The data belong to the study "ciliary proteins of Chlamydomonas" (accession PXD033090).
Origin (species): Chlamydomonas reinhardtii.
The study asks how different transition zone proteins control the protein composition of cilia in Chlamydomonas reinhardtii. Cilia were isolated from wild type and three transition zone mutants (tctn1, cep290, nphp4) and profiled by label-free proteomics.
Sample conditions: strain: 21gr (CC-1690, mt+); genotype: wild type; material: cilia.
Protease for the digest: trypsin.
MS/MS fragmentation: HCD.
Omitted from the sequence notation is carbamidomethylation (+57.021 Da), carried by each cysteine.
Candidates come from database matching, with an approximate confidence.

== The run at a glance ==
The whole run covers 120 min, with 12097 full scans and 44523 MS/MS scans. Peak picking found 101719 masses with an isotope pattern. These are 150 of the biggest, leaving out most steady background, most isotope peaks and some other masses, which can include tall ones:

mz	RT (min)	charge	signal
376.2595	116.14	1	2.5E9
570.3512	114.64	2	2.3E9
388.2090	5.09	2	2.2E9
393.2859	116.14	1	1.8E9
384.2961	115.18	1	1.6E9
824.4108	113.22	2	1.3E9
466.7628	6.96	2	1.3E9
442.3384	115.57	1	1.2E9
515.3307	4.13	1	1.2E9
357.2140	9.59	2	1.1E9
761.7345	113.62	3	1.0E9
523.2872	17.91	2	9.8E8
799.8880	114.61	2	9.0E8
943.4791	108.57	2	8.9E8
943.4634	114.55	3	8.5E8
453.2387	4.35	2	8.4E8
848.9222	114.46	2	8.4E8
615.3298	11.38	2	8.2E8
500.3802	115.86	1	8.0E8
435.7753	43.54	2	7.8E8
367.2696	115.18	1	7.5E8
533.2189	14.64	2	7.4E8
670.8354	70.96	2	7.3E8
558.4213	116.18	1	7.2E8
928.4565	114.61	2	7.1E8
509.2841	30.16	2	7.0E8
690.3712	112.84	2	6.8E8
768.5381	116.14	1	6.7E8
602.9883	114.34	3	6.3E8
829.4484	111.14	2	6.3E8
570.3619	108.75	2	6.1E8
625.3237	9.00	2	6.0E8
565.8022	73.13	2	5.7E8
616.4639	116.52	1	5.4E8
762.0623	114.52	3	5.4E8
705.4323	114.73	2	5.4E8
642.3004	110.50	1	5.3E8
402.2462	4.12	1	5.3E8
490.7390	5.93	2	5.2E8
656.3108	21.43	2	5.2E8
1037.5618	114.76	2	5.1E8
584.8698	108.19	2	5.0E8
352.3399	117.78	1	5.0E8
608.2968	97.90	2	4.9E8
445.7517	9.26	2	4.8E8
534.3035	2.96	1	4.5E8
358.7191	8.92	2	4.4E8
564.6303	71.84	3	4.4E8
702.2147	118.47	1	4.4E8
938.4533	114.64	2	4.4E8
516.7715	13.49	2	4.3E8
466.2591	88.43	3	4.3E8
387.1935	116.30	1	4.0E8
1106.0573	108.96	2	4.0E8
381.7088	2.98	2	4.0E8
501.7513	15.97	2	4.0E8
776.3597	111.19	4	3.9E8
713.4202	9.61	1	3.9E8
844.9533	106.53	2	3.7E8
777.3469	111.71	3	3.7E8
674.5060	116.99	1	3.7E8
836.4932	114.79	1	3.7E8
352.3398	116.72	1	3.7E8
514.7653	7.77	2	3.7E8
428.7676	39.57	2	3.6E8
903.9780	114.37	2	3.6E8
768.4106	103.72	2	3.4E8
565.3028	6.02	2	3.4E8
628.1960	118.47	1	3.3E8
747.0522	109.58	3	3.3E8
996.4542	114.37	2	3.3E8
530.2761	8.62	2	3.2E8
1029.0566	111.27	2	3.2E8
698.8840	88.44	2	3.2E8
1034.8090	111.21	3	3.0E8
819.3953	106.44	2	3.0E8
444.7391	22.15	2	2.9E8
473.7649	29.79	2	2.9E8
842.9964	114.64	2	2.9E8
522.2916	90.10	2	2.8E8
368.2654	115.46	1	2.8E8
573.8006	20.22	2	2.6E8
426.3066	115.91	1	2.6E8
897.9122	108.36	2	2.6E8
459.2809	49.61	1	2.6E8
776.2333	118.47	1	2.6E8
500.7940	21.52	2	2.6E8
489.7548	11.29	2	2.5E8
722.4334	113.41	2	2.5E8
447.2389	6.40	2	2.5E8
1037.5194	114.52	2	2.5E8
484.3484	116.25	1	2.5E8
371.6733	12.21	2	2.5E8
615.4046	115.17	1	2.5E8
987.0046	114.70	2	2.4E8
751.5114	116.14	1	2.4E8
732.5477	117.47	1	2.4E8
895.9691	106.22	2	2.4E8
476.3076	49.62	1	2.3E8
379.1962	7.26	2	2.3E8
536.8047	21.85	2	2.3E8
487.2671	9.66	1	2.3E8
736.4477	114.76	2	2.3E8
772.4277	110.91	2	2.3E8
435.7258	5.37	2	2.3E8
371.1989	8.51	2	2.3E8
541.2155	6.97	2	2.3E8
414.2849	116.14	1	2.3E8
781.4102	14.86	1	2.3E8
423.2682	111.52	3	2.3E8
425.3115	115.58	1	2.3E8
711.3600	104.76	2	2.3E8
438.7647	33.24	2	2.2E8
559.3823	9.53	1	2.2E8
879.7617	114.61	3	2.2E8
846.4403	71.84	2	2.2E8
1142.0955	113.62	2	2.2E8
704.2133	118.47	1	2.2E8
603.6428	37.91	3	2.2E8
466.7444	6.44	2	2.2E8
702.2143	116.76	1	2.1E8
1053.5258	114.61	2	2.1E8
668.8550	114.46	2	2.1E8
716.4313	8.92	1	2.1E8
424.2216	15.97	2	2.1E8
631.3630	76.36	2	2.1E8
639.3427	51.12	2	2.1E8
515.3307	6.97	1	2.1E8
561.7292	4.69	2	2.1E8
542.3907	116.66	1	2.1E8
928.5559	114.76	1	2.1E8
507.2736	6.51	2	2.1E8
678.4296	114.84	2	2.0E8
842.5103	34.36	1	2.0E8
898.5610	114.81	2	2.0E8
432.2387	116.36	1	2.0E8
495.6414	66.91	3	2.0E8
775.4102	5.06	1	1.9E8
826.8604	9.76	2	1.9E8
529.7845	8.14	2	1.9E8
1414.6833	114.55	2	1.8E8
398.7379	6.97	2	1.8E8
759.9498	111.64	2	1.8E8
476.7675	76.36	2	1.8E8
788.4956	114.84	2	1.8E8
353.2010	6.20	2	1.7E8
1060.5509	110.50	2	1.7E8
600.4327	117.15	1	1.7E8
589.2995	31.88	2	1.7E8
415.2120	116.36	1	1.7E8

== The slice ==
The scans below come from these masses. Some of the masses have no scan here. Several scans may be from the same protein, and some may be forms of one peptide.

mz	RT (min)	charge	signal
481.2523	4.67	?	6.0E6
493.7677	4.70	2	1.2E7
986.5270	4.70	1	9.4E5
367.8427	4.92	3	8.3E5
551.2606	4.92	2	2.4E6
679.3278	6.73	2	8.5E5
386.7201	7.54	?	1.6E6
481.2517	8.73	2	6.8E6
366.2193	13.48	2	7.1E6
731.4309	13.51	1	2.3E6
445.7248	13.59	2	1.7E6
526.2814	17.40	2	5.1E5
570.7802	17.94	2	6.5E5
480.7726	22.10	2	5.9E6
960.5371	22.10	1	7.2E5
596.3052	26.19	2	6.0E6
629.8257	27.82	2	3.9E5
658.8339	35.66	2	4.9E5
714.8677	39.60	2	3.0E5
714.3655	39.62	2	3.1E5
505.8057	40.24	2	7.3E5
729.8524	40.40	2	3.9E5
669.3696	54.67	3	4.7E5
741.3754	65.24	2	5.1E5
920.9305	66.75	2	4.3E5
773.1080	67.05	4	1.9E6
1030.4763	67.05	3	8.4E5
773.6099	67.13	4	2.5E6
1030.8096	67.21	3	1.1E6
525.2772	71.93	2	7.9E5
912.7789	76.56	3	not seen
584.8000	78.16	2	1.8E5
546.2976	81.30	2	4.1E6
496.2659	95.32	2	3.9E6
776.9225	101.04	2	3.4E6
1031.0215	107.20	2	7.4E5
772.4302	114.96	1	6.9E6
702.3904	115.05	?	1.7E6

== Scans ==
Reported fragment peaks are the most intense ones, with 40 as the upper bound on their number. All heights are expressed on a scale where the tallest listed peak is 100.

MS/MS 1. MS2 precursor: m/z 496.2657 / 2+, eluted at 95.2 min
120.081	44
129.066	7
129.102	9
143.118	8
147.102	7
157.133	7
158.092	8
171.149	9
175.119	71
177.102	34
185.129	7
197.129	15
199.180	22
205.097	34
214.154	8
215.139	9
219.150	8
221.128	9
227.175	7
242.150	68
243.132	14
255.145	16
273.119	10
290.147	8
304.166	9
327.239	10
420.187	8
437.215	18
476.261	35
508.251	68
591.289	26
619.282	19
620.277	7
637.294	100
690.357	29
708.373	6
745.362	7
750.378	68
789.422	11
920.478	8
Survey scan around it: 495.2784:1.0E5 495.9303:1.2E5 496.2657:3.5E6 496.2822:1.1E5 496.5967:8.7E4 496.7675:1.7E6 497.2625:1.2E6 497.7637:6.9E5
Likeliest peptide: AGLLEAFDR
Assignment confidence: 99%
Protein: Kinesin-like protein KLP1 (KLP1, P46870)
Fragment ions: 120.081 immonium F | 129.066 b2 | 158.092 y1-NH3 | 175.119 y1 | 199.180 int(LL-CO) | 214.154 a3 | 215.139 int(LE-CO) | 227.175 int(LL) | 242.150 b3 | 243.132 int(LE) | 273.119 y2-NH3 | 290.147 y2 | 420.187 y3-NH3 | 437.215 y3 | 508.251 y4 | 619.282 y5-H2O | 637.294 y5 | 750.378 y6 | 920.478 y8
Probably mixed in: GFVVDGFPR [z=2] - 205.097 b2 | 304.166 b3 | 476.261 y4 | 591.289 y5 | 690.357 y6 | 789.422 y7

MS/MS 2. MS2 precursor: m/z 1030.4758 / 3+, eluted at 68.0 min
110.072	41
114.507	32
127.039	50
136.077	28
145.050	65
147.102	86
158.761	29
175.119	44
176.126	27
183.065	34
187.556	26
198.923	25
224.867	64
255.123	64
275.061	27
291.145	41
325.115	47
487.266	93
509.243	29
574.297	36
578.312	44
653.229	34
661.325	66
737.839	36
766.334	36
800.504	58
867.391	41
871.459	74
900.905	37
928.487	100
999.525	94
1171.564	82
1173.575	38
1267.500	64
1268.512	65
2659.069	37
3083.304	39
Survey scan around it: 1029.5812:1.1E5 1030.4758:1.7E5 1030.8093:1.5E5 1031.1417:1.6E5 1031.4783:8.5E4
Likeliest peptide: SPGGGLHAQASSHTDAGSNWGDAGPLSSPGGTR
Assignment confidence: 90%
Protein: Kinesin-like protein KLP1 (KLP1, P46870)
Fragment ions: 110.072 immonium H | 175.119 y1 | 487.266 y5 | 574.297 y6 | 661.325 y7 | 737.839 b16 2+ | 766.334 b17 2+ | 871.459 y9 | 928.487 y10 | 999.525 y11 | 1171.564 y13

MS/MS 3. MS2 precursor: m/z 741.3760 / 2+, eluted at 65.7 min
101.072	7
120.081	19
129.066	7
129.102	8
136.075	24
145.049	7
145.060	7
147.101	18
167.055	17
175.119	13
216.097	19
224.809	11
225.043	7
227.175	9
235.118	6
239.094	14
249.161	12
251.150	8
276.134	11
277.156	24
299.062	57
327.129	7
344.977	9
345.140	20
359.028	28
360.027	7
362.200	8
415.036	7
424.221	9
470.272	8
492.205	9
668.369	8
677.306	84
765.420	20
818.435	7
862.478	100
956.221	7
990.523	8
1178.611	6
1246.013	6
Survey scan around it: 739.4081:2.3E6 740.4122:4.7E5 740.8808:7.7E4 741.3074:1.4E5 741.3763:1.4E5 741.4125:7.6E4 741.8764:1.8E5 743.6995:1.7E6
Likeliest peptide: SGAEFQPPPTPTPR
Assignment confidence: 99%
Protein: Magnesium transporter MgtE intracellular domain-containing protein (CHLRE_07g337582v5, A0A2K3DKC8)
Fragment ions: 101.072 immonium Q | 120.081 immonium F | 145.060 b2 | 175.119 y1 | 216.097 b3 | 327.129 b4-H2O | 345.140 b4 | 470.272 y4 | 492.205 b5 | 668.369 y6 | 765.420 y7 | 862.478 y8 | 990.523 y9

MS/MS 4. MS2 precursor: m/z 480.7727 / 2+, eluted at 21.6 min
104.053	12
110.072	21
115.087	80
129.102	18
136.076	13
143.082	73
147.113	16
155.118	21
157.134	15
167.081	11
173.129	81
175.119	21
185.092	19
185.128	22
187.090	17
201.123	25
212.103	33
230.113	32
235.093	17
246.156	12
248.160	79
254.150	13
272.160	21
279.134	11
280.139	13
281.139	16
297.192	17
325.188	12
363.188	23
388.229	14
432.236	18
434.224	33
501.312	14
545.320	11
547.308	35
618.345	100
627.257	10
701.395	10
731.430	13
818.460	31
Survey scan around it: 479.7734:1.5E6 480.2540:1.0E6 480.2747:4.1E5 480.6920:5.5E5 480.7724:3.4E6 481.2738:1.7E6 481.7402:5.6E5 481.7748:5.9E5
Likeliest peptide: AASIALADTK
Assignment confidence: 99%
Protein: Kinesin-like protein KLP1 (KLP1, P46870)
Fragment ions: 115.087 a2 | 129.102 y1-H2O | 143.082 b2 | 147.113 y1 | 157.134 int(IA-CO) | 173.129 int(SI-CO) | 185.128 int(IA) | 201.123 int(SI) | 212.103 b3-H2O | 230.113 b3 | 248.160 y2 | 254.150 int(ASI-H2O) | 272.160 int(ASI) | 325.188 b4-H2O | 363.188 y3 | 434.224 y4 | 547.308 y5 | 618.345 y6 | 731.430 y7 | 818.460 y8

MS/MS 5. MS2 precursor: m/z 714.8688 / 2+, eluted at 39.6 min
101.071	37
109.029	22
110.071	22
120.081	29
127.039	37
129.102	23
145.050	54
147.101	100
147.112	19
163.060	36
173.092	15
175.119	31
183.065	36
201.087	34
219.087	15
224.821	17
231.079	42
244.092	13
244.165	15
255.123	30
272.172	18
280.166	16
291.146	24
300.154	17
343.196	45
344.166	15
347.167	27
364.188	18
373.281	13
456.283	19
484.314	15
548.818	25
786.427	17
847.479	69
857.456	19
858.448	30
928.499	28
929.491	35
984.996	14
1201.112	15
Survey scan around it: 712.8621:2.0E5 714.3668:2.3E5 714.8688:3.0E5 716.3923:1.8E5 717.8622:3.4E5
Likeliest peptide: KAEAAAATGGGNSAPR
Assignment confidence: 35%
Not ruled out: AEADLAAQQAAAAAR isolated at M+1 25%
Another sequence also explains some of the peaks.
Protein: Kinesin motor domain-containing protein (CHLRE_12g546100v5, A0A2K3D6I6), if the peptide is right
Fragment ions (top candidate): 175.119 y1 | 272.172 y2

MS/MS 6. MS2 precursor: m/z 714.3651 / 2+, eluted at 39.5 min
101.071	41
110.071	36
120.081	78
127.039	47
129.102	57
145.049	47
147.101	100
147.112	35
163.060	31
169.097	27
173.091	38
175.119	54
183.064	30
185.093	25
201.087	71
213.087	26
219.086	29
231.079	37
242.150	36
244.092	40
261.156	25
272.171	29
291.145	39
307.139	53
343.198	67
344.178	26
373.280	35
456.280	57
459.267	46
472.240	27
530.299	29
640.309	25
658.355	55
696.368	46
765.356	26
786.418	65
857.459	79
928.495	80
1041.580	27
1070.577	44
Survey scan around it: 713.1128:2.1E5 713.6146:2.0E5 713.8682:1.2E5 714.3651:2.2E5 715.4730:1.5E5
Likeliest peptide: AEADLAAQQAAAAAR
Assignment confidence: 99%
Protein: Uncharacterized protein (CHLRE_07g323250v5, A0A2K3DJ61)
Fragment ions: 101.071 immonium Q | 173.091 a2 | 175.119 y1 | 201.087 b2 | 459.267 y5 | 530.299 y6 | 658.355 y7 | 786.418 y8 | 857.459 y9 | 928.495 y10 | 1041.580 y11

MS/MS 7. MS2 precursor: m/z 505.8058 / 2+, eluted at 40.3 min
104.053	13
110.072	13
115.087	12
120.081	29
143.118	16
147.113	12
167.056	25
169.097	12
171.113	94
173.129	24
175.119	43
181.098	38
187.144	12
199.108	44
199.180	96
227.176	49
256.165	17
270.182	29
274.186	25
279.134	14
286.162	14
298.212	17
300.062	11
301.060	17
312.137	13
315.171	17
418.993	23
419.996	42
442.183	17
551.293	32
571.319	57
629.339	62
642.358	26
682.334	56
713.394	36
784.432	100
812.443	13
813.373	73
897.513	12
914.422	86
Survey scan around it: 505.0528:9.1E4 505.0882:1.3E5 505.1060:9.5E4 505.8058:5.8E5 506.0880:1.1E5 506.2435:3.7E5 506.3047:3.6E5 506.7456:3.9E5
Likeliest peptide: ILAAAPAEVR
Assignment confidence: 99%
Protein: Magnesium transporter MgtE intracellular domain-containing protein (CHLRE_07g337582v5, A0A2K3DKC8)
Fragment ions: 175.119 y1 | 199.180 a2 | 227.176 b2 | 256.165 int(LAA) | 274.186 y2 | 286.162 y5 2+ | 298.212 b3 | 571.319 y5 | 642.358 y6 | 713.394 y7 | 784.432 y8 | 897.513 y9

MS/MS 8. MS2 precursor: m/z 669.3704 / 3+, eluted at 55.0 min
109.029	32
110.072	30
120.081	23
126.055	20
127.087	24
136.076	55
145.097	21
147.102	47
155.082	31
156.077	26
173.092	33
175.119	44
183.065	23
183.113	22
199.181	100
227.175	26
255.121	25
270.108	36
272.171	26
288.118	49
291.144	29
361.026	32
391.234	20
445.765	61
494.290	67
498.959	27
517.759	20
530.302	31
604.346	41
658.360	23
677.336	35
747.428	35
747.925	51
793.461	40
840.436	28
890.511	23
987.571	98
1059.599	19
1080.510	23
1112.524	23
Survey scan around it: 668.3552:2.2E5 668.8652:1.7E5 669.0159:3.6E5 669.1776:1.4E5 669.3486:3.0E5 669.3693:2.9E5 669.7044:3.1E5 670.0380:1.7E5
Likeliest peptide: ATDAGPPPVAAAPPPAAGKPPR
Assignment confidence: 90%
Protein: Magnesium transporter MgtE intracellular domain-containing protein (CHLRE_07g337582v5, A0A2K3DKC8)
Fragment ions: 145.097 a2 | 155.082 b2-H2O | 173.092 b2 | 175.119 y1 | 270.108 b3-H2O | 272.171 y2 | 288.118 b3 | 391.234 int(PPPV) | 445.765 y9 2+ | 494.290 y10 2+ | 747.428 y16 2+ | 747.925 y16 2+ 13C | 793.461 y8 | 890.511 y9 | 987.571 y10

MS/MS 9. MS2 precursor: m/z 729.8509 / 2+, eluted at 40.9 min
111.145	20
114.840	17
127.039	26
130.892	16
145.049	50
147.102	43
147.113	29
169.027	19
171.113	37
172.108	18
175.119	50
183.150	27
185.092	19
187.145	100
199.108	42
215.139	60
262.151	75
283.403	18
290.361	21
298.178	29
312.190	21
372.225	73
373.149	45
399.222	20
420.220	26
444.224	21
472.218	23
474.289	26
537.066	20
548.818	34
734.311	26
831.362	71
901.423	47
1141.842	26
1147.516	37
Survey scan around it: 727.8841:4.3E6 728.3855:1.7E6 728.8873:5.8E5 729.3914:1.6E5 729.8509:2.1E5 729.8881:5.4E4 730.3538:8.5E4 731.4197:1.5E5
Likeliest peptide: TPISQTPPEMDSR
Assignment confidence: 95%
Protein: Ion transport domain-containing protein (CHLRE_06g278226v5, A0A2K3DP89)
Fragment ions: 171.113 a2 | 175.119 y1 | 199.108 b2 | 262.151 y2 | 298.178 int(PIS) | 312.190 b3 | 399.222 b4 | 734.311 y6 | 831.362 y7 | 1147.516 y10

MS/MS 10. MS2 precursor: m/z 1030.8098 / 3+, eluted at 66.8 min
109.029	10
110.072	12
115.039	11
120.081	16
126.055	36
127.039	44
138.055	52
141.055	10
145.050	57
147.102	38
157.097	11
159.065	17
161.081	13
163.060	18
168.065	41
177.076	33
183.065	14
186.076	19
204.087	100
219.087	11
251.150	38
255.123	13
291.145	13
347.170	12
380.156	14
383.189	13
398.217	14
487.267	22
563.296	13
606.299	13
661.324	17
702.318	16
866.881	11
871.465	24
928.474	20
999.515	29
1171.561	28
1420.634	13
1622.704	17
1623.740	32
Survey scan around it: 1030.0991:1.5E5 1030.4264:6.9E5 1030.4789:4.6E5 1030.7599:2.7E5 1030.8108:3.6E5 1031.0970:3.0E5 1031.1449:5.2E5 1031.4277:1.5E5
Likeliest peptide: SPGGGLHAQASSHTDAGSNWGDAGPLSSPGGTR isolated at M+1
Assignment confidence: 90%
Protein: Kinesin-like protein KLP1 (KLP1, P46870)
Fragment ions: 110.072 immonium H | 157.097 a2 | 487.267 y5 | 606.299 b7 | 661.324 y7 | 702.318 b15 2+ | 866.881 b19 2+ | 871.465 y9 | 928.474 y10 | 999.515 y11 | 1171.561 y13

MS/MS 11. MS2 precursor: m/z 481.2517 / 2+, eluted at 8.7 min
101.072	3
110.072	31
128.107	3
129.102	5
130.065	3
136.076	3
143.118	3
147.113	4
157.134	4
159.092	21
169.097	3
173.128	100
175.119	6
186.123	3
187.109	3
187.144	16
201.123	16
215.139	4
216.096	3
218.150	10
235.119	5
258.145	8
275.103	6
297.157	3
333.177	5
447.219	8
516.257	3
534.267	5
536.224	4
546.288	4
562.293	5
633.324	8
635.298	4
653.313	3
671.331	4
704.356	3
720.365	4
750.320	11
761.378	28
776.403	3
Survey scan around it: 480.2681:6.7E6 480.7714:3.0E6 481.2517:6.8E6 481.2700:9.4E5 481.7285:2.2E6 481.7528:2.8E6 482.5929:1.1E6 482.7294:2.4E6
Likeliest peptide: SLGASVNDAK
Assignment confidence: 99%
Protein: Kinesin-like protein KLP1 (KLP1, P46870)
Fragment ions: 129.102 y1-H2O | 147.113 y1 | 169.097 int(SV-H2O) | 173.128 a2 | 187.109 int(SV) | 201.123 b2 | 216.096 int(GAS) | 218.150 y2 | 258.145 b3 | 333.177 y3 | 447.219 y4 | 546.288 y5 | 633.324 y6 | 704.356 y7 | 761.378 y8

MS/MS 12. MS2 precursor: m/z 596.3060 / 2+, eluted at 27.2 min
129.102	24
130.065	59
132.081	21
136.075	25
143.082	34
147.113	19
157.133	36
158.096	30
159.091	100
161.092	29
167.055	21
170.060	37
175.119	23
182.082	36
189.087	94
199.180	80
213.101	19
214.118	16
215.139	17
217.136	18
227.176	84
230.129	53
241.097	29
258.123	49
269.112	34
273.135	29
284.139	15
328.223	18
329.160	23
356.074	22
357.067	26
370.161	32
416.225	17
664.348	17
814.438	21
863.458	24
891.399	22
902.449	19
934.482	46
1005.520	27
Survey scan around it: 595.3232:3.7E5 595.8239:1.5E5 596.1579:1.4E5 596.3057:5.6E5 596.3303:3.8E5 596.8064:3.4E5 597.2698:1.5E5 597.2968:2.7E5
Likeliest peptide: WAAAQSDTTLK
Assignment confidence: 99%
Protein: Kinesin-like protein KLP1 (KLP1, P46870)
Fragment ions: 129.102 y1-H2O | 147.113 y1 | 159.091 immonium W | 214.118 int(AAA) | 230.129 a2 | 258.123 b2 | 329.160 b3 | 664.348 y6 | 934.482 y9 | 1005.520 y10

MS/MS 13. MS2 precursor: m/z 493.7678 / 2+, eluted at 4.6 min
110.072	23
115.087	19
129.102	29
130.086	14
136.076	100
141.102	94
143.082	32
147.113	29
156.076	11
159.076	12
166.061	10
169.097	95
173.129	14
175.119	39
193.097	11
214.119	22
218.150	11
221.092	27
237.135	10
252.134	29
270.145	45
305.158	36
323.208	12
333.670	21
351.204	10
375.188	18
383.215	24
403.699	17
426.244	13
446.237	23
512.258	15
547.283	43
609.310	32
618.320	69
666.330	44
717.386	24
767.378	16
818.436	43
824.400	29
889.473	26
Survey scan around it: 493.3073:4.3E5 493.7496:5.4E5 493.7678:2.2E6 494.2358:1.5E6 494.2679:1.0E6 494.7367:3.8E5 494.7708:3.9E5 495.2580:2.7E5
Likeliest peptide: PATVATGGNAK
Assignment confidence: 99%
Protein: Kinesin-like protein KLP1 (KLP1, P46870)
Fragment ions: 129.102 y1-H2O | 130.086 y1-NH3 | 141.102 a2 | 147.113 y1 | 159.076 int(TG) | 169.097 b2 | 218.150 y2 | 252.134 b3-H2O | 270.145 b3 | 351.204 b4-H2O | 446.237 y5 | 547.283 y6 | 618.320 y7 | 717.386 y8 | 818.436 y9 | 889.473 y10

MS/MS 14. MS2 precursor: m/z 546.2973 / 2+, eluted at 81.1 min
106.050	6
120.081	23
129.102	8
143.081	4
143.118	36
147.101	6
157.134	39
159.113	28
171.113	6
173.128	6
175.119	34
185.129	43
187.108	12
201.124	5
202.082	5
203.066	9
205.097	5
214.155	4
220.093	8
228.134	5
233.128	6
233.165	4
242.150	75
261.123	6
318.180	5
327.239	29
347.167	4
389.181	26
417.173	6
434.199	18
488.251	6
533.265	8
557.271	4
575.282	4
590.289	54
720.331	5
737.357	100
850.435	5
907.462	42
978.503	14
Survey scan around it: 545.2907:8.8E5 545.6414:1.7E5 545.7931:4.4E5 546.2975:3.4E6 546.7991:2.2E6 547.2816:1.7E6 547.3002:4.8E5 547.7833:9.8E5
Likeliest peptide: LAGIFGVSGDR
Assignment confidence: 99%
Protein: Kinesin-like protein KLP1 (KLP1, P46870)
Fragment ions: 120.081 immonium F | 143.118 int(GI-CO) | 157.134 a2 | 159.113 int(VS-CO) | 171.113 int(GI) | 175.119 y1 | 185.129 b2 | 187.108 int(VS) | 205.097 int(FG) | 214.155 a3 | 242.150 b3 | 318.180 int(GIF) | 347.167 y3 | 417.173 y4-NH3 | 434.199 y4 | 533.265 y5 | 590.289 y6 | 720.331 y7-NH3 | 737.357 y7 | 850.435 y8 | 907.462 y9 | 978.503 y10

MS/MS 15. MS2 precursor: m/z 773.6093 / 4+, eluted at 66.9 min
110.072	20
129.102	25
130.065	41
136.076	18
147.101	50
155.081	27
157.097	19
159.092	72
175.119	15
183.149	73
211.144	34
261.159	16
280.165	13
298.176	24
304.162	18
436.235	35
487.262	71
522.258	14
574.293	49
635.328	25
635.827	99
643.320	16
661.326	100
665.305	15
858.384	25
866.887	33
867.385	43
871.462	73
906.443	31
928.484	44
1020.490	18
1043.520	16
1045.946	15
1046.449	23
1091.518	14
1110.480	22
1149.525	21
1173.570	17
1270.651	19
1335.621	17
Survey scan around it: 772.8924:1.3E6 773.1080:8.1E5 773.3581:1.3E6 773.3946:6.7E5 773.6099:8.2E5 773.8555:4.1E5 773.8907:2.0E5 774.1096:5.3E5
Likeliest peptide: SPGGGLHAQASSHTDAGSNWGDAGPLSSPGGTR isolated at M+2
Assignment confidence: 85%
Protein: Kinesin-like protein KLP1 (KLP1, P46870)
Fragment ions: 110.072 immonium H | 155.081 int(PG) | 157.097 a2 | 159.092 immonium W | 175.119 y1 | 183.149 int(PL-CO) | 211.144 int(PL) | 280.165 int(PLS-H2O) | 298.176 int(PLS) | 436.235 y9 2+ | 487.262 y5 | 574.293 y6 | 643.320 y7-H2O | 661.326 y7 | 866.887 b19 2+ | 867.385 b19 2+ 13C | 871.462 y9 | 928.484 y10 | 1045.946 b22 2+ | 1046.449 b22 2+ 13C

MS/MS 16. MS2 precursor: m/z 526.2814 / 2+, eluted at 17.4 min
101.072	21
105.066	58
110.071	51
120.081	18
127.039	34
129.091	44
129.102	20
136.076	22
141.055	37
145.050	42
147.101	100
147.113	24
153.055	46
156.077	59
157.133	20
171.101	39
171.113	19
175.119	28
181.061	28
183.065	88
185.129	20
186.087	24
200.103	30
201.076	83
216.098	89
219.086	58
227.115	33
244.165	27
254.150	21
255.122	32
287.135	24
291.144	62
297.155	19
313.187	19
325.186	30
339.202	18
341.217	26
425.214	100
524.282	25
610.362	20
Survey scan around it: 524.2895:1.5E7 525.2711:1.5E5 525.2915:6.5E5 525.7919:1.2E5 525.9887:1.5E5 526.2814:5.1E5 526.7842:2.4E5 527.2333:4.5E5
Likeliest peptide: SQAQIVPTAH
Assignment confidence: 99%
Protein: Ion transport domain-containing protein (CHLRE_06g278226v5, A0A2K3DP89)
Fragment ions: 101.072 immonium Q | 110.071 immonium H | 156.077 y1 | 216.098 b2 | 227.115 y2 | 287.135 b3 | 313.187 int(AQI) | 341.217 int(QIV) | 425.214 y4 | 524.282 y5

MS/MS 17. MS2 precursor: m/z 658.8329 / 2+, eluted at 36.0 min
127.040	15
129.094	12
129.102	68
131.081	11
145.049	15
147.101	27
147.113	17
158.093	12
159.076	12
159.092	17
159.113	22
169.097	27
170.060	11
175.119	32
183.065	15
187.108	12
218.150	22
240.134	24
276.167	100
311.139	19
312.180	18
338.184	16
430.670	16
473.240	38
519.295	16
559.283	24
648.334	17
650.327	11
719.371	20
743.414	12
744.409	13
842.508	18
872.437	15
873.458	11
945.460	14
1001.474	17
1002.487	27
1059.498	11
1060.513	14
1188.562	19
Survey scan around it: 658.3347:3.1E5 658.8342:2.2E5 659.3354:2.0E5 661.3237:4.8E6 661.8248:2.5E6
Likeliest peptide: VSAGGPEAEAMVAK
Assignment confidence: 99%
Protein: Magnesium transporter MgtE intracellular domain-containing protein (CHLRE_07g337582v5, A0A2K3DKC8)
Fragment ions: 129.102 y1-H2O | 147.113 y1 | 159.113 a2 | 169.097 b2-H2O | 187.108 b2 | 218.150 y2 | 240.134 b3-H2O | 473.240 y9 2+ | 519.295 y5 | 648.334 y6 | 650.327 precursor-NH3 2+ | 719.371 y7 | 945.460 y9 | 1002.487 y10 | 1059.498 y11

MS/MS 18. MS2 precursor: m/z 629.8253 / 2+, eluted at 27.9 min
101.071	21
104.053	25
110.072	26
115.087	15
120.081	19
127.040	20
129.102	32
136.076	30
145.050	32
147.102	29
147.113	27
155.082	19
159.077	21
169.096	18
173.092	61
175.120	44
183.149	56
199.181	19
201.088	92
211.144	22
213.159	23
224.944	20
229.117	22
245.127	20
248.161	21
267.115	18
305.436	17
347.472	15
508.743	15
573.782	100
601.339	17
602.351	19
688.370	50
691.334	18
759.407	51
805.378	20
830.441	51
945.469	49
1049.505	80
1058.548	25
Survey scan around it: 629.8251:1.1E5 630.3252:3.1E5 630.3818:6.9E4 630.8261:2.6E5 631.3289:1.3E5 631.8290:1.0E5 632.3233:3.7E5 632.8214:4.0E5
Likeliest peptide: AELDAASGQLQR
Assignment confidence: 99%
Protein: Uncharacterized protein (CHLRE_07g323250v5, A0A2K3DJ61)
Fragment ions: 101.071 immonium Q | 173.092 a2 | 175.120 y1 | 201.088 b2 | 601.339 y5 | 688.370 y6 | 759.407 y7 | 830.441 y8 | 945.469 y9 | 1058.548 y10

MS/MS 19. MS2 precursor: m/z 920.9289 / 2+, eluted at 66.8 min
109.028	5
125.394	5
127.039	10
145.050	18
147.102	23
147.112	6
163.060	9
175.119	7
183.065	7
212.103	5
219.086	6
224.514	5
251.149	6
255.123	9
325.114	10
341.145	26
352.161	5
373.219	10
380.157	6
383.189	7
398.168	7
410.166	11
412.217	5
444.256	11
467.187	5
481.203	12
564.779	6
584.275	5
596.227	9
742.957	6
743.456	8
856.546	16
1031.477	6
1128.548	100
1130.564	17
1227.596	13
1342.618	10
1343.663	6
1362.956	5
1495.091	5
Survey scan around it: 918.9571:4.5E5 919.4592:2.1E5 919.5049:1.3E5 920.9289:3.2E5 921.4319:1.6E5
Likeliest peptide: ESGPGADVPGCQLEAPTR
Assignment confidence: 90%
Protein: Ion transport domain-containing protein (CHLRE_06g278226v5, A0A2K3DP89)
Fragment ions: 175.119 y1 | 212.103 int(GPG) | 341.145 int(PGAD) | 373.219 y3 | 383.189 int(ADVP) | 410.166 b5-H2O | 444.256 y4 | 481.203 b6-H2O | 564.779 y10 2+ | 596.227 b7-H2O | 1031.477 y9 | 1128.548 y10 | 1227.596 y11 | 1342.618 y12

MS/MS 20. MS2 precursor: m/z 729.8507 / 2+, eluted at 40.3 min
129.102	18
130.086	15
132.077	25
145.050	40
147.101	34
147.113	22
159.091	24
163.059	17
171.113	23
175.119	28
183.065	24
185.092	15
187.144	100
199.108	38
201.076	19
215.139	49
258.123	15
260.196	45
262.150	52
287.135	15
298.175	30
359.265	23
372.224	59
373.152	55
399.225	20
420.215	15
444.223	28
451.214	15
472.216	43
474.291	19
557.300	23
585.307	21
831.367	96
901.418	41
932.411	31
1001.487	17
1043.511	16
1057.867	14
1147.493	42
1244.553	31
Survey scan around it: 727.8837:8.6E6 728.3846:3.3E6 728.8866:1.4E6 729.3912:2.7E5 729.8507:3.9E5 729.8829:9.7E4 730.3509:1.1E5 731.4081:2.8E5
Same precursor as scan 9. Shared peaks include that scan's b2, b4, y1, y2, y7 and y10.
Likeliest peptide: TPISQTPPEMDSR
Assignment confidence: 95%
Protein: Ion transport domain-containing protein (CHLRE_06g278226v5, A0A2K3DP89)
Fragment ions: 171.113 a2 | 175.119 y1 | 199.108 b2 | 262.150 y2 | 298.175 int(PIS) | 399.225 b4 | 831.367 y7 | 932.411 y8 | 1147.493 y10

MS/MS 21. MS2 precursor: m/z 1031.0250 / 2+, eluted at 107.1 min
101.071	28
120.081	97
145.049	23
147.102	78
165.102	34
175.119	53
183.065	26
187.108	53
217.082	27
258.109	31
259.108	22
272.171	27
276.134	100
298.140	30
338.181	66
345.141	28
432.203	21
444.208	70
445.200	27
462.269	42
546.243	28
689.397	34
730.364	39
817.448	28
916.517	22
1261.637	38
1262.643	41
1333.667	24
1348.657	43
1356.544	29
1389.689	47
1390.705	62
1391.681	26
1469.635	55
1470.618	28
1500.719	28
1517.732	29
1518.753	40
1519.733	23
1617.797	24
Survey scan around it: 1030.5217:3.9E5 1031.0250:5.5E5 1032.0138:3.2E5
Likeliest peptide: VSEQVQGASEEVQGAVSSLR isolated at M+1
Assignment confidence: 95%
Protein: Ion transport domain-containing protein (CHLRE_06g278226v5, A0A2K3DP89)
Fragment ions: 101.071 immonium Q | 175.119 y1 | 187.108 b2 | 298.140 b3-H2O | 345.141 int(SEQ) | 444.208 b4 | 462.269 y4 | 689.397 y7 | 817.448 y8 | 916.517 y9 | 1261.637 y12 | 1262.643 y12 13C | 1389.689 y14 | 1390.705 y14 13C | 1500.719 y15-NH3 | 1517.732 y15

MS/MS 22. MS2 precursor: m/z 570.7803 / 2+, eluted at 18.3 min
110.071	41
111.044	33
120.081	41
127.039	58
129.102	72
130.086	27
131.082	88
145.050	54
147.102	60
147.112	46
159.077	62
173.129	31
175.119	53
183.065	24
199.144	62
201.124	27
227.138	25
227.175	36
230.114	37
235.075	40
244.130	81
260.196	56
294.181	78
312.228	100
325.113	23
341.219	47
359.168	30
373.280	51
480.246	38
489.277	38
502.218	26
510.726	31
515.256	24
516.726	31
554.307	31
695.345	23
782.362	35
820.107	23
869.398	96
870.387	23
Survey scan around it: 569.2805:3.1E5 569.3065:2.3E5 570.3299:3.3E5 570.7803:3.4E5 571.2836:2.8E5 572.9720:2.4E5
Likeliest peptide: SALSSSQFGEK
Assignment confidence: 95%
Protein: Uncharacterized protein (CHLRE_07g323250v5, A0A2K3DJ61)
Fragment ions: 120.081 immonium F | 129.102 y1-H2O | 130.086 y1-NH3 | 131.082 a2 | 147.112 y1 | 159.077 b2 | 480.246 y4 | 695.345 y6 | 782.362 y7 | 869.398 y8

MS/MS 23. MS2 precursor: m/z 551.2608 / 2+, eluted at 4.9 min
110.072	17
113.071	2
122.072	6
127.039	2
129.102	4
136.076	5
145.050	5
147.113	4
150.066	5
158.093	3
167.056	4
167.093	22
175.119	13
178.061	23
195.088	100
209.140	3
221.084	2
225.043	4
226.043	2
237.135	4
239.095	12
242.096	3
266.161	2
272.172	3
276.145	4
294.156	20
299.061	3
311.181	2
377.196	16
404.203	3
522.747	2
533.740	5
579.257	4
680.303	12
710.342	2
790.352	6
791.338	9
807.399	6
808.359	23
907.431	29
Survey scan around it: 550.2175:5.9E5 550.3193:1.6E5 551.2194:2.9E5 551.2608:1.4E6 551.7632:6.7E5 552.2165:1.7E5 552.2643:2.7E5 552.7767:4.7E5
Likeliest peptide: GHVQTSDAMR
Assignment confidence: 99%
Protein: Acetyl-coenzyme A synthetase (CHLRE_07g353450v5, A8JFR9)
Fragment ions: 110.072 immonium H | 158.093 y1-NH3 | 167.093 a2 | 175.119 y1 | 195.088 b2 | 209.140 int(HV-CO) | 237.135 int(HV) | 266.161 a3 | 276.145 b3-H2O | 294.156 b3 | 377.196 y3 | 404.203 b4-H2O | 522.747 y9 2+ | 579.257 y5 | 680.303 y6 | 790.352 y7-H2O | 791.338 y7-NH3 | 808.359 y7 | 907.431 y8

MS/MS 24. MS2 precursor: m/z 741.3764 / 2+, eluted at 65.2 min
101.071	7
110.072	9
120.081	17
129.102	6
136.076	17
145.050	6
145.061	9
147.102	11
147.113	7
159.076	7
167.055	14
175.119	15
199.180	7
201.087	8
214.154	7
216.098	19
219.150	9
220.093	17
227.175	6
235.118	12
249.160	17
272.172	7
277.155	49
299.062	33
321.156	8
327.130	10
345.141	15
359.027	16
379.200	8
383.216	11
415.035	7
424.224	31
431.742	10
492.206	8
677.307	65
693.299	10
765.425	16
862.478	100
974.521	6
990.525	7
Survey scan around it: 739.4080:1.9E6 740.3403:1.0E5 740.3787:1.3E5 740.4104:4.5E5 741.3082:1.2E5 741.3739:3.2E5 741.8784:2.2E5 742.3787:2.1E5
The same precursor as scan 3. Shared peaks include scan 3's b2, b3, b4, b5, y1, y7 and y8.
Likeliest peptide: SGAEFQPPPTPTPR
Assignment confidence: 99%
Protein: Magnesium transporter MgtE intracellular domain-containing protein (CHLRE_07g337582v5, A0A2K3DKC8)
Fragment ions: 101.071 immonium Q | 120.081 immonium F | 145.061 b2 | 175.119 y1 | 216.098 b3 | 272.172 y2 | 327.130 b4-H2O | 345.141 b4 | 383.216 y7 2+ | 431.742 y8 2+ | 492.206 b5 | 765.425 y7 | 862.478 y8

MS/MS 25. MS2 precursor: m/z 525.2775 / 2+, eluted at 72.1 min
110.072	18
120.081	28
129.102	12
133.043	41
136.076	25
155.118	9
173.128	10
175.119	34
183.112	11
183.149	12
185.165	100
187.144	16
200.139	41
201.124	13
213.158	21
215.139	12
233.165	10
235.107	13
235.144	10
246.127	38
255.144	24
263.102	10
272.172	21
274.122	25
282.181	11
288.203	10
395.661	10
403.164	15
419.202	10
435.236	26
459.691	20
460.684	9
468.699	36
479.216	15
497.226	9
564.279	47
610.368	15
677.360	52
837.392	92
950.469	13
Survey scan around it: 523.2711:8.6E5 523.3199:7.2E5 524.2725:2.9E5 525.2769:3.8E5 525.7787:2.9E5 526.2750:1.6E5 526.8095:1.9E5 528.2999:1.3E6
Likeliest peptide: VLCIEYPR
Assignment confidence: 99%
Protein: Magnesium transporter MgtE intracellular domain-containing protein (CHLRE_07g337582v5, A0A2K3DKC8)
Fragment ions: 133.043 immonium C(cam) | 136.076 immonium Y | 175.119 y1 | 185.165 a2 | 213.158 b2 | 246.127 int(LC-CO) | 255.144 y2-NH3 | 272.172 y2 | 274.122 int(LC) | 403.164 int(CIE) | 419.202 y6 2+ | 435.236 y3 | 564.279 y4 | 677.360 y5 | 837.392 y6 | 950.469 y7

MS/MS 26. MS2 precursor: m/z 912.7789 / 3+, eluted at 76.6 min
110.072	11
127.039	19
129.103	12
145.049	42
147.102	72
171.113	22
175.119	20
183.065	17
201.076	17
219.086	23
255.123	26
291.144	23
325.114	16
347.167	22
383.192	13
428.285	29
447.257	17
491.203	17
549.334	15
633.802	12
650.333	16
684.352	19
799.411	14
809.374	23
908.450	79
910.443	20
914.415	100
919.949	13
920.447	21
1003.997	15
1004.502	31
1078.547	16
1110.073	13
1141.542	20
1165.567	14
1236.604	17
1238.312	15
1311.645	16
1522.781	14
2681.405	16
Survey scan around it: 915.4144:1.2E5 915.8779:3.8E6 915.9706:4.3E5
Likeliest peptide: SAGGGGGPTSPAPTTTTTASGIPHGWQQR isolated at M+1
Assignment confidence: 90%
Protein: Uncharacterized protein (CHLRE_12g483800v5, A0A2K3D1M4)
Fragment ions: 110.072 immonium H | 175.119 y1 | 383.192 int(PTSP) | 908.450 y7 | 919.949 y17 2+ | 920.447 y17 2+ 13C | 1003.997 y19 2+ | 1004.502 y8-NH3 | 1078.547 y9 | 1165.567 y10 | 1236.604 y11

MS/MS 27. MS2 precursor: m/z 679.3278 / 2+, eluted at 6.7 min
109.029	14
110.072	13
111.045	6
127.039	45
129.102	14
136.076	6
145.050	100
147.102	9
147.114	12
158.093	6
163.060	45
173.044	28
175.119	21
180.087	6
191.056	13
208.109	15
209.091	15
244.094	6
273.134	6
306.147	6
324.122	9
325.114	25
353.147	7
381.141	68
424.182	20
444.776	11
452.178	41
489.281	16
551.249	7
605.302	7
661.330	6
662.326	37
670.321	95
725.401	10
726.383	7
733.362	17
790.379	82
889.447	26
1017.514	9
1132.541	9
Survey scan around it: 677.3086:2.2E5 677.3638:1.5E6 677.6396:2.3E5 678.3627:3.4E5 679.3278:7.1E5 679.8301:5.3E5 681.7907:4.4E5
Likeliest peptide: QPDGAVGAGGGTGASR
Assignment confidence: 99%
Protein: Ion transport domain-containing protein (CHLRE_06g278226v5, A0A2K3DP89)
Fragment ions: 158.093 y1-NH3 | 175.119 y1 | 208.109 b2-H2O | 209.091 b2-NH3 | 244.094 int(DGA) | 324.122 b3-NH3 | 381.141 b4-NH3 | 452.178 b5-NH3 | 551.249 b6-NH3 | 605.302 y7 | 662.326 y8 | 670.321 precursor-H2O 2+ | 733.362 y9 | 790.379 y10 | 889.447 y11 | 1017.514 y13 | 1132.541 y14

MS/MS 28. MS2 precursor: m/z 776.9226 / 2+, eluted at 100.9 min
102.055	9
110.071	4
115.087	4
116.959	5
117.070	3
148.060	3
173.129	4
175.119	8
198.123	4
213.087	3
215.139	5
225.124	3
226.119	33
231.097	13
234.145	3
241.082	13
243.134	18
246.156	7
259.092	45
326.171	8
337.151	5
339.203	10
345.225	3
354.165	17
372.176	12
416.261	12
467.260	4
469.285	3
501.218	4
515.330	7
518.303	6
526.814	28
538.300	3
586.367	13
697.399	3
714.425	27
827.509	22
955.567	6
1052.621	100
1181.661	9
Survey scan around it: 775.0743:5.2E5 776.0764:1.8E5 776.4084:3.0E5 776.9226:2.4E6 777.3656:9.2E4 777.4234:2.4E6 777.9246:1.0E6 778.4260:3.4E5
Likeliest peptide: EELEPQIQAVAVAR
Assignment confidence: 99%
Protein: Kinesin-like protein KLP1 (KLP1, P46870)
Fragment ions: 102.055 a1 | 175.119 y1 | 198.123 int(PQ-CO) | 215.139 int(EL-CO) | 225.124 int(EL-H2O) | 226.119 int(PQ) | 231.097 a2 | 241.082 b2-H2O | 243.134 int(EL) | 246.156 y2 | 259.092 b2 | 339.203 int(PQI) | 345.225 y3 | 354.165 b3-H2O | 372.176 b3 | 416.261 y4 | 467.260 int(PQIQ) | 501.218 b4 | 515.330 y5 | 518.303 y10-NH3 2+ | 526.814 y10 2+ | 538.300 int(PQIQA) | 586.367 y6 | 697.399 y7-NH3 | 714.425 y7 | 827.509 y8 | 955.567 y9 | 1052.621 y10 | 1181.661 y11

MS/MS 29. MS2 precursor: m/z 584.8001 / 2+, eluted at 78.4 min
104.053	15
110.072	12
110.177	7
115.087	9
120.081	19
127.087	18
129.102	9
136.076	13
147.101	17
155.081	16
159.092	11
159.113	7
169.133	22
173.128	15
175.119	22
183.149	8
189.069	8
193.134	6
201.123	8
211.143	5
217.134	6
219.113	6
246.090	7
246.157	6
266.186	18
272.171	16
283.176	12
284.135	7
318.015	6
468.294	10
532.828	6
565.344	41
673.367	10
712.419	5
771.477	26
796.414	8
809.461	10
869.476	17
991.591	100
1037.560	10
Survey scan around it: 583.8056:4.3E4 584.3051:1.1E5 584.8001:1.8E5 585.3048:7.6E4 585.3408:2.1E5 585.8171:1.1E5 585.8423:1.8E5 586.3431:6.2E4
Likeliest peptide: MGGGGPFPPVPR
Assignment confidence: 99%
Protein: Magnesium transporter MgtE intracellular domain-containing protein (CHLRE_07g337582v5, A0A2K3DKC8)
Fragment ions: 104.053 immonium M | 120.081 immonium F | 175.119 y1 | 189.069 b2 | 246.090 b3 | 272.171 y2 | 468.294 y4 | 565.344 y5 | 712.419 y6 | 809.461 y7 | 1037.560 y11

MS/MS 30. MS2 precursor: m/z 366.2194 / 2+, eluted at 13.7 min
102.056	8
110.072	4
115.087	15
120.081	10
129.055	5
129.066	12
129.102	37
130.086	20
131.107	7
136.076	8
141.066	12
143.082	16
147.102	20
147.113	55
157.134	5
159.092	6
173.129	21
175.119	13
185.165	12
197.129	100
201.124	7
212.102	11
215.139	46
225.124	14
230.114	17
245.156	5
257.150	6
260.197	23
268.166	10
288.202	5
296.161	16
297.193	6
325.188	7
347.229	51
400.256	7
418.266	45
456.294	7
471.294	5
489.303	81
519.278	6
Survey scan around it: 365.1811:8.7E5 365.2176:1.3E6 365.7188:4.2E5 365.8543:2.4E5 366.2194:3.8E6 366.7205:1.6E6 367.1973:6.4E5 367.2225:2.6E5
Likeliest peptide: ELAASLK
Assignment confidence: 99%
Protein: Kinesin-like protein KLP1 (KLP1, P46870)
Fragment ions: 102.056 a1 | 115.087 int(AA-CO) | 129.102 y1-H2O | 130.086 y1-NH3 | 143.082 int(AA) | 147.113 y1 | 201.124 y4-NH3 2+ | 212.102 int(AAS-H2O) | 215.139 a2 | 225.124 b2-H2O | 230.114 int(AAS) | 245.156 y5 2+ | 260.197 y2 | 296.161 b3-H2O | 347.229 y3 | 400.256 y4-H2O | 418.266 y4 | 471.294 y5-H2O | 489.303 y5

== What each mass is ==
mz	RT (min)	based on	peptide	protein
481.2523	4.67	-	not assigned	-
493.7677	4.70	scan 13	PATVATGGNAK	KLP1
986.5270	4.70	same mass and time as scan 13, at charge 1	PATVATGGNAK	KLP1
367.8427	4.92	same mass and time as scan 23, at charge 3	GHVQTSDAMR	Acetyl-coenzyme A synthetase (A8JFR9)
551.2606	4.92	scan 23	GHVQTSDAMR	Acetyl-coenzyme A synthetase (A8JFR9)
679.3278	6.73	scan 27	QPDGAVGAGGGTGASR	Ion transport domain-containing protein (A0A2K3DP89)
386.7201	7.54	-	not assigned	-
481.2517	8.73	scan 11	SLGASVNDAK	KLP1
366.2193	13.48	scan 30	ELAASLK	KLP1
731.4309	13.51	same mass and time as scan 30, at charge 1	ELAASLK	KLP1
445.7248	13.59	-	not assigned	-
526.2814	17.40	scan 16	SQAQIVPTAH	Ion transport domain-containing protein (A0A2K3DP89)
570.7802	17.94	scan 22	SALSSSQFGEK	Uncharacterized protein (A0A2K3DJ61)
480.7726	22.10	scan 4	AASIALADTK	KLP1
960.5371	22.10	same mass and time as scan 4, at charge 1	AASIALADTK	KLP1
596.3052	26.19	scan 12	WAAAQSDTTLK	KLP1
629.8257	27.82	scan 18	AELDAASGQLQR	Uncharacterized protein (A0A2K3DJ61)
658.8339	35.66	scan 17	VSAGGPEAEAMVAK	Magnesium transporter MgtE intracellular domain-containing protein (A0A2K3DKC8)
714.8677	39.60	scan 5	KAEAAAATGGGNSAPR (only a guess)	Kinesin motor domain-containing protein (A0A2K3D6I6), if the peptide is right
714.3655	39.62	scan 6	AEADLAAQQAAAAAR	Uncharacterized protein (A0A2K3DJ61)
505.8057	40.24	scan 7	ILAAAPAEVR	Magnesium transporter MgtE intracellular domain-containing protein (A0A2K3DKC8)
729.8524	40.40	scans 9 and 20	TPISQTPPEMDSR	Ion transport domain-containing protein (A0A2K3DP89)
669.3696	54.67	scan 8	ATDAGPPPVAAAPPPAAGKPPR	Magnesium transporter MgtE intracellular domain-containing protein (A0A2K3DKC8)
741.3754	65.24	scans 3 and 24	SGAEFQPPPTPTPR	Magnesium transporter MgtE intracellular domain-containing protein (A0A2K3DKC8)
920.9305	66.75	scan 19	ESGPGADVPGCQLEAPTR	Ion transport domain-containing protein (A0A2K3DP89)
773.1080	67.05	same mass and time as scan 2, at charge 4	SPGGGLHAQASSHTDAGSNWGDAGPLSSPGGTR	KLP1
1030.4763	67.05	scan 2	SPGGGLHAQASSHTDAGSNWGDAGPLSSPGGTR	KLP1
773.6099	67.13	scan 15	SPGGGLHAQASSHTDAGSNWGDAGPLSSPGGTR isolated at M+2	KLP1
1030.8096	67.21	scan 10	SPGGGLHAQASSHTDAGSNWGDAGPLSSPGGTR isolated at M+1	KLP1
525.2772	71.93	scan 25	VLCIEYPR	Magnesium transporter MgtE intracellular domain-containing protein (A0A2K3DKC8)
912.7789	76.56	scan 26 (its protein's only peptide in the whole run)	SAGGGGGPTSPAPTTTTTASGIPHGWQQR isolated at M+1	Uncharacterized protein (A0A2K3D1M4) (rests on one peptide)
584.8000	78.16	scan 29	MGGGGPFPPVPR	Magnesium transporter MgtE intracellular domain-containing protein (A0A2K3DKC8)
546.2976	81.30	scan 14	LAGIFGVSGDR	KLP1
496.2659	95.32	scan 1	AGLLEAFDR	KLP1
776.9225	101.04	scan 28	EELEPQIQAVAVAR	KLP1
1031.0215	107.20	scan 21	VSEQVQGASEEVQGAVSSLR isolated at M+1	Ion transport domain-containing protein (A0A2K3DP89)
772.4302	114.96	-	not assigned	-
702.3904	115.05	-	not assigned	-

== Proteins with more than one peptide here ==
- Scans 1, 2, 4, 10, 11, 12, 13, 14, 15, 28 and 30: 9 peptides of Kinesin-like protein KLP1 (KLP1, P46870). These scans cover residues 509-552, 568-584, 589-598, 654-687 and 745-755 of its 776 residues.
- Scans 3, 7, 8, 17, 24, 25 and 29: 6 peptides of Magnesium transporter MgtE intracellular domain-containing protein (CHLRE_07g337582v5, A0A2K3DKC8). These scans cover residues 63-74, 1003-1030, 1222-1231, 1616-1637 and 2058-2065 of its 2611 residues.
- Scans 6, 18 and 22: 3 peptides of Uncharacterized protein (CHLRE_07g323250v5, A0A2K3DJ61). These scans cover residues 131-157 and 259-269 of its 435 residues.
- Scans 9, 16, 19, 20, 21 and 27: 5 peptides of Ion transport domain-containing protein (CHLRE_06g278226v5, A0A2K3DP89). These scans cover residues 79-91, 467-482, 945-954, 1127-1144 and 1551-1570 of its 1772 residues.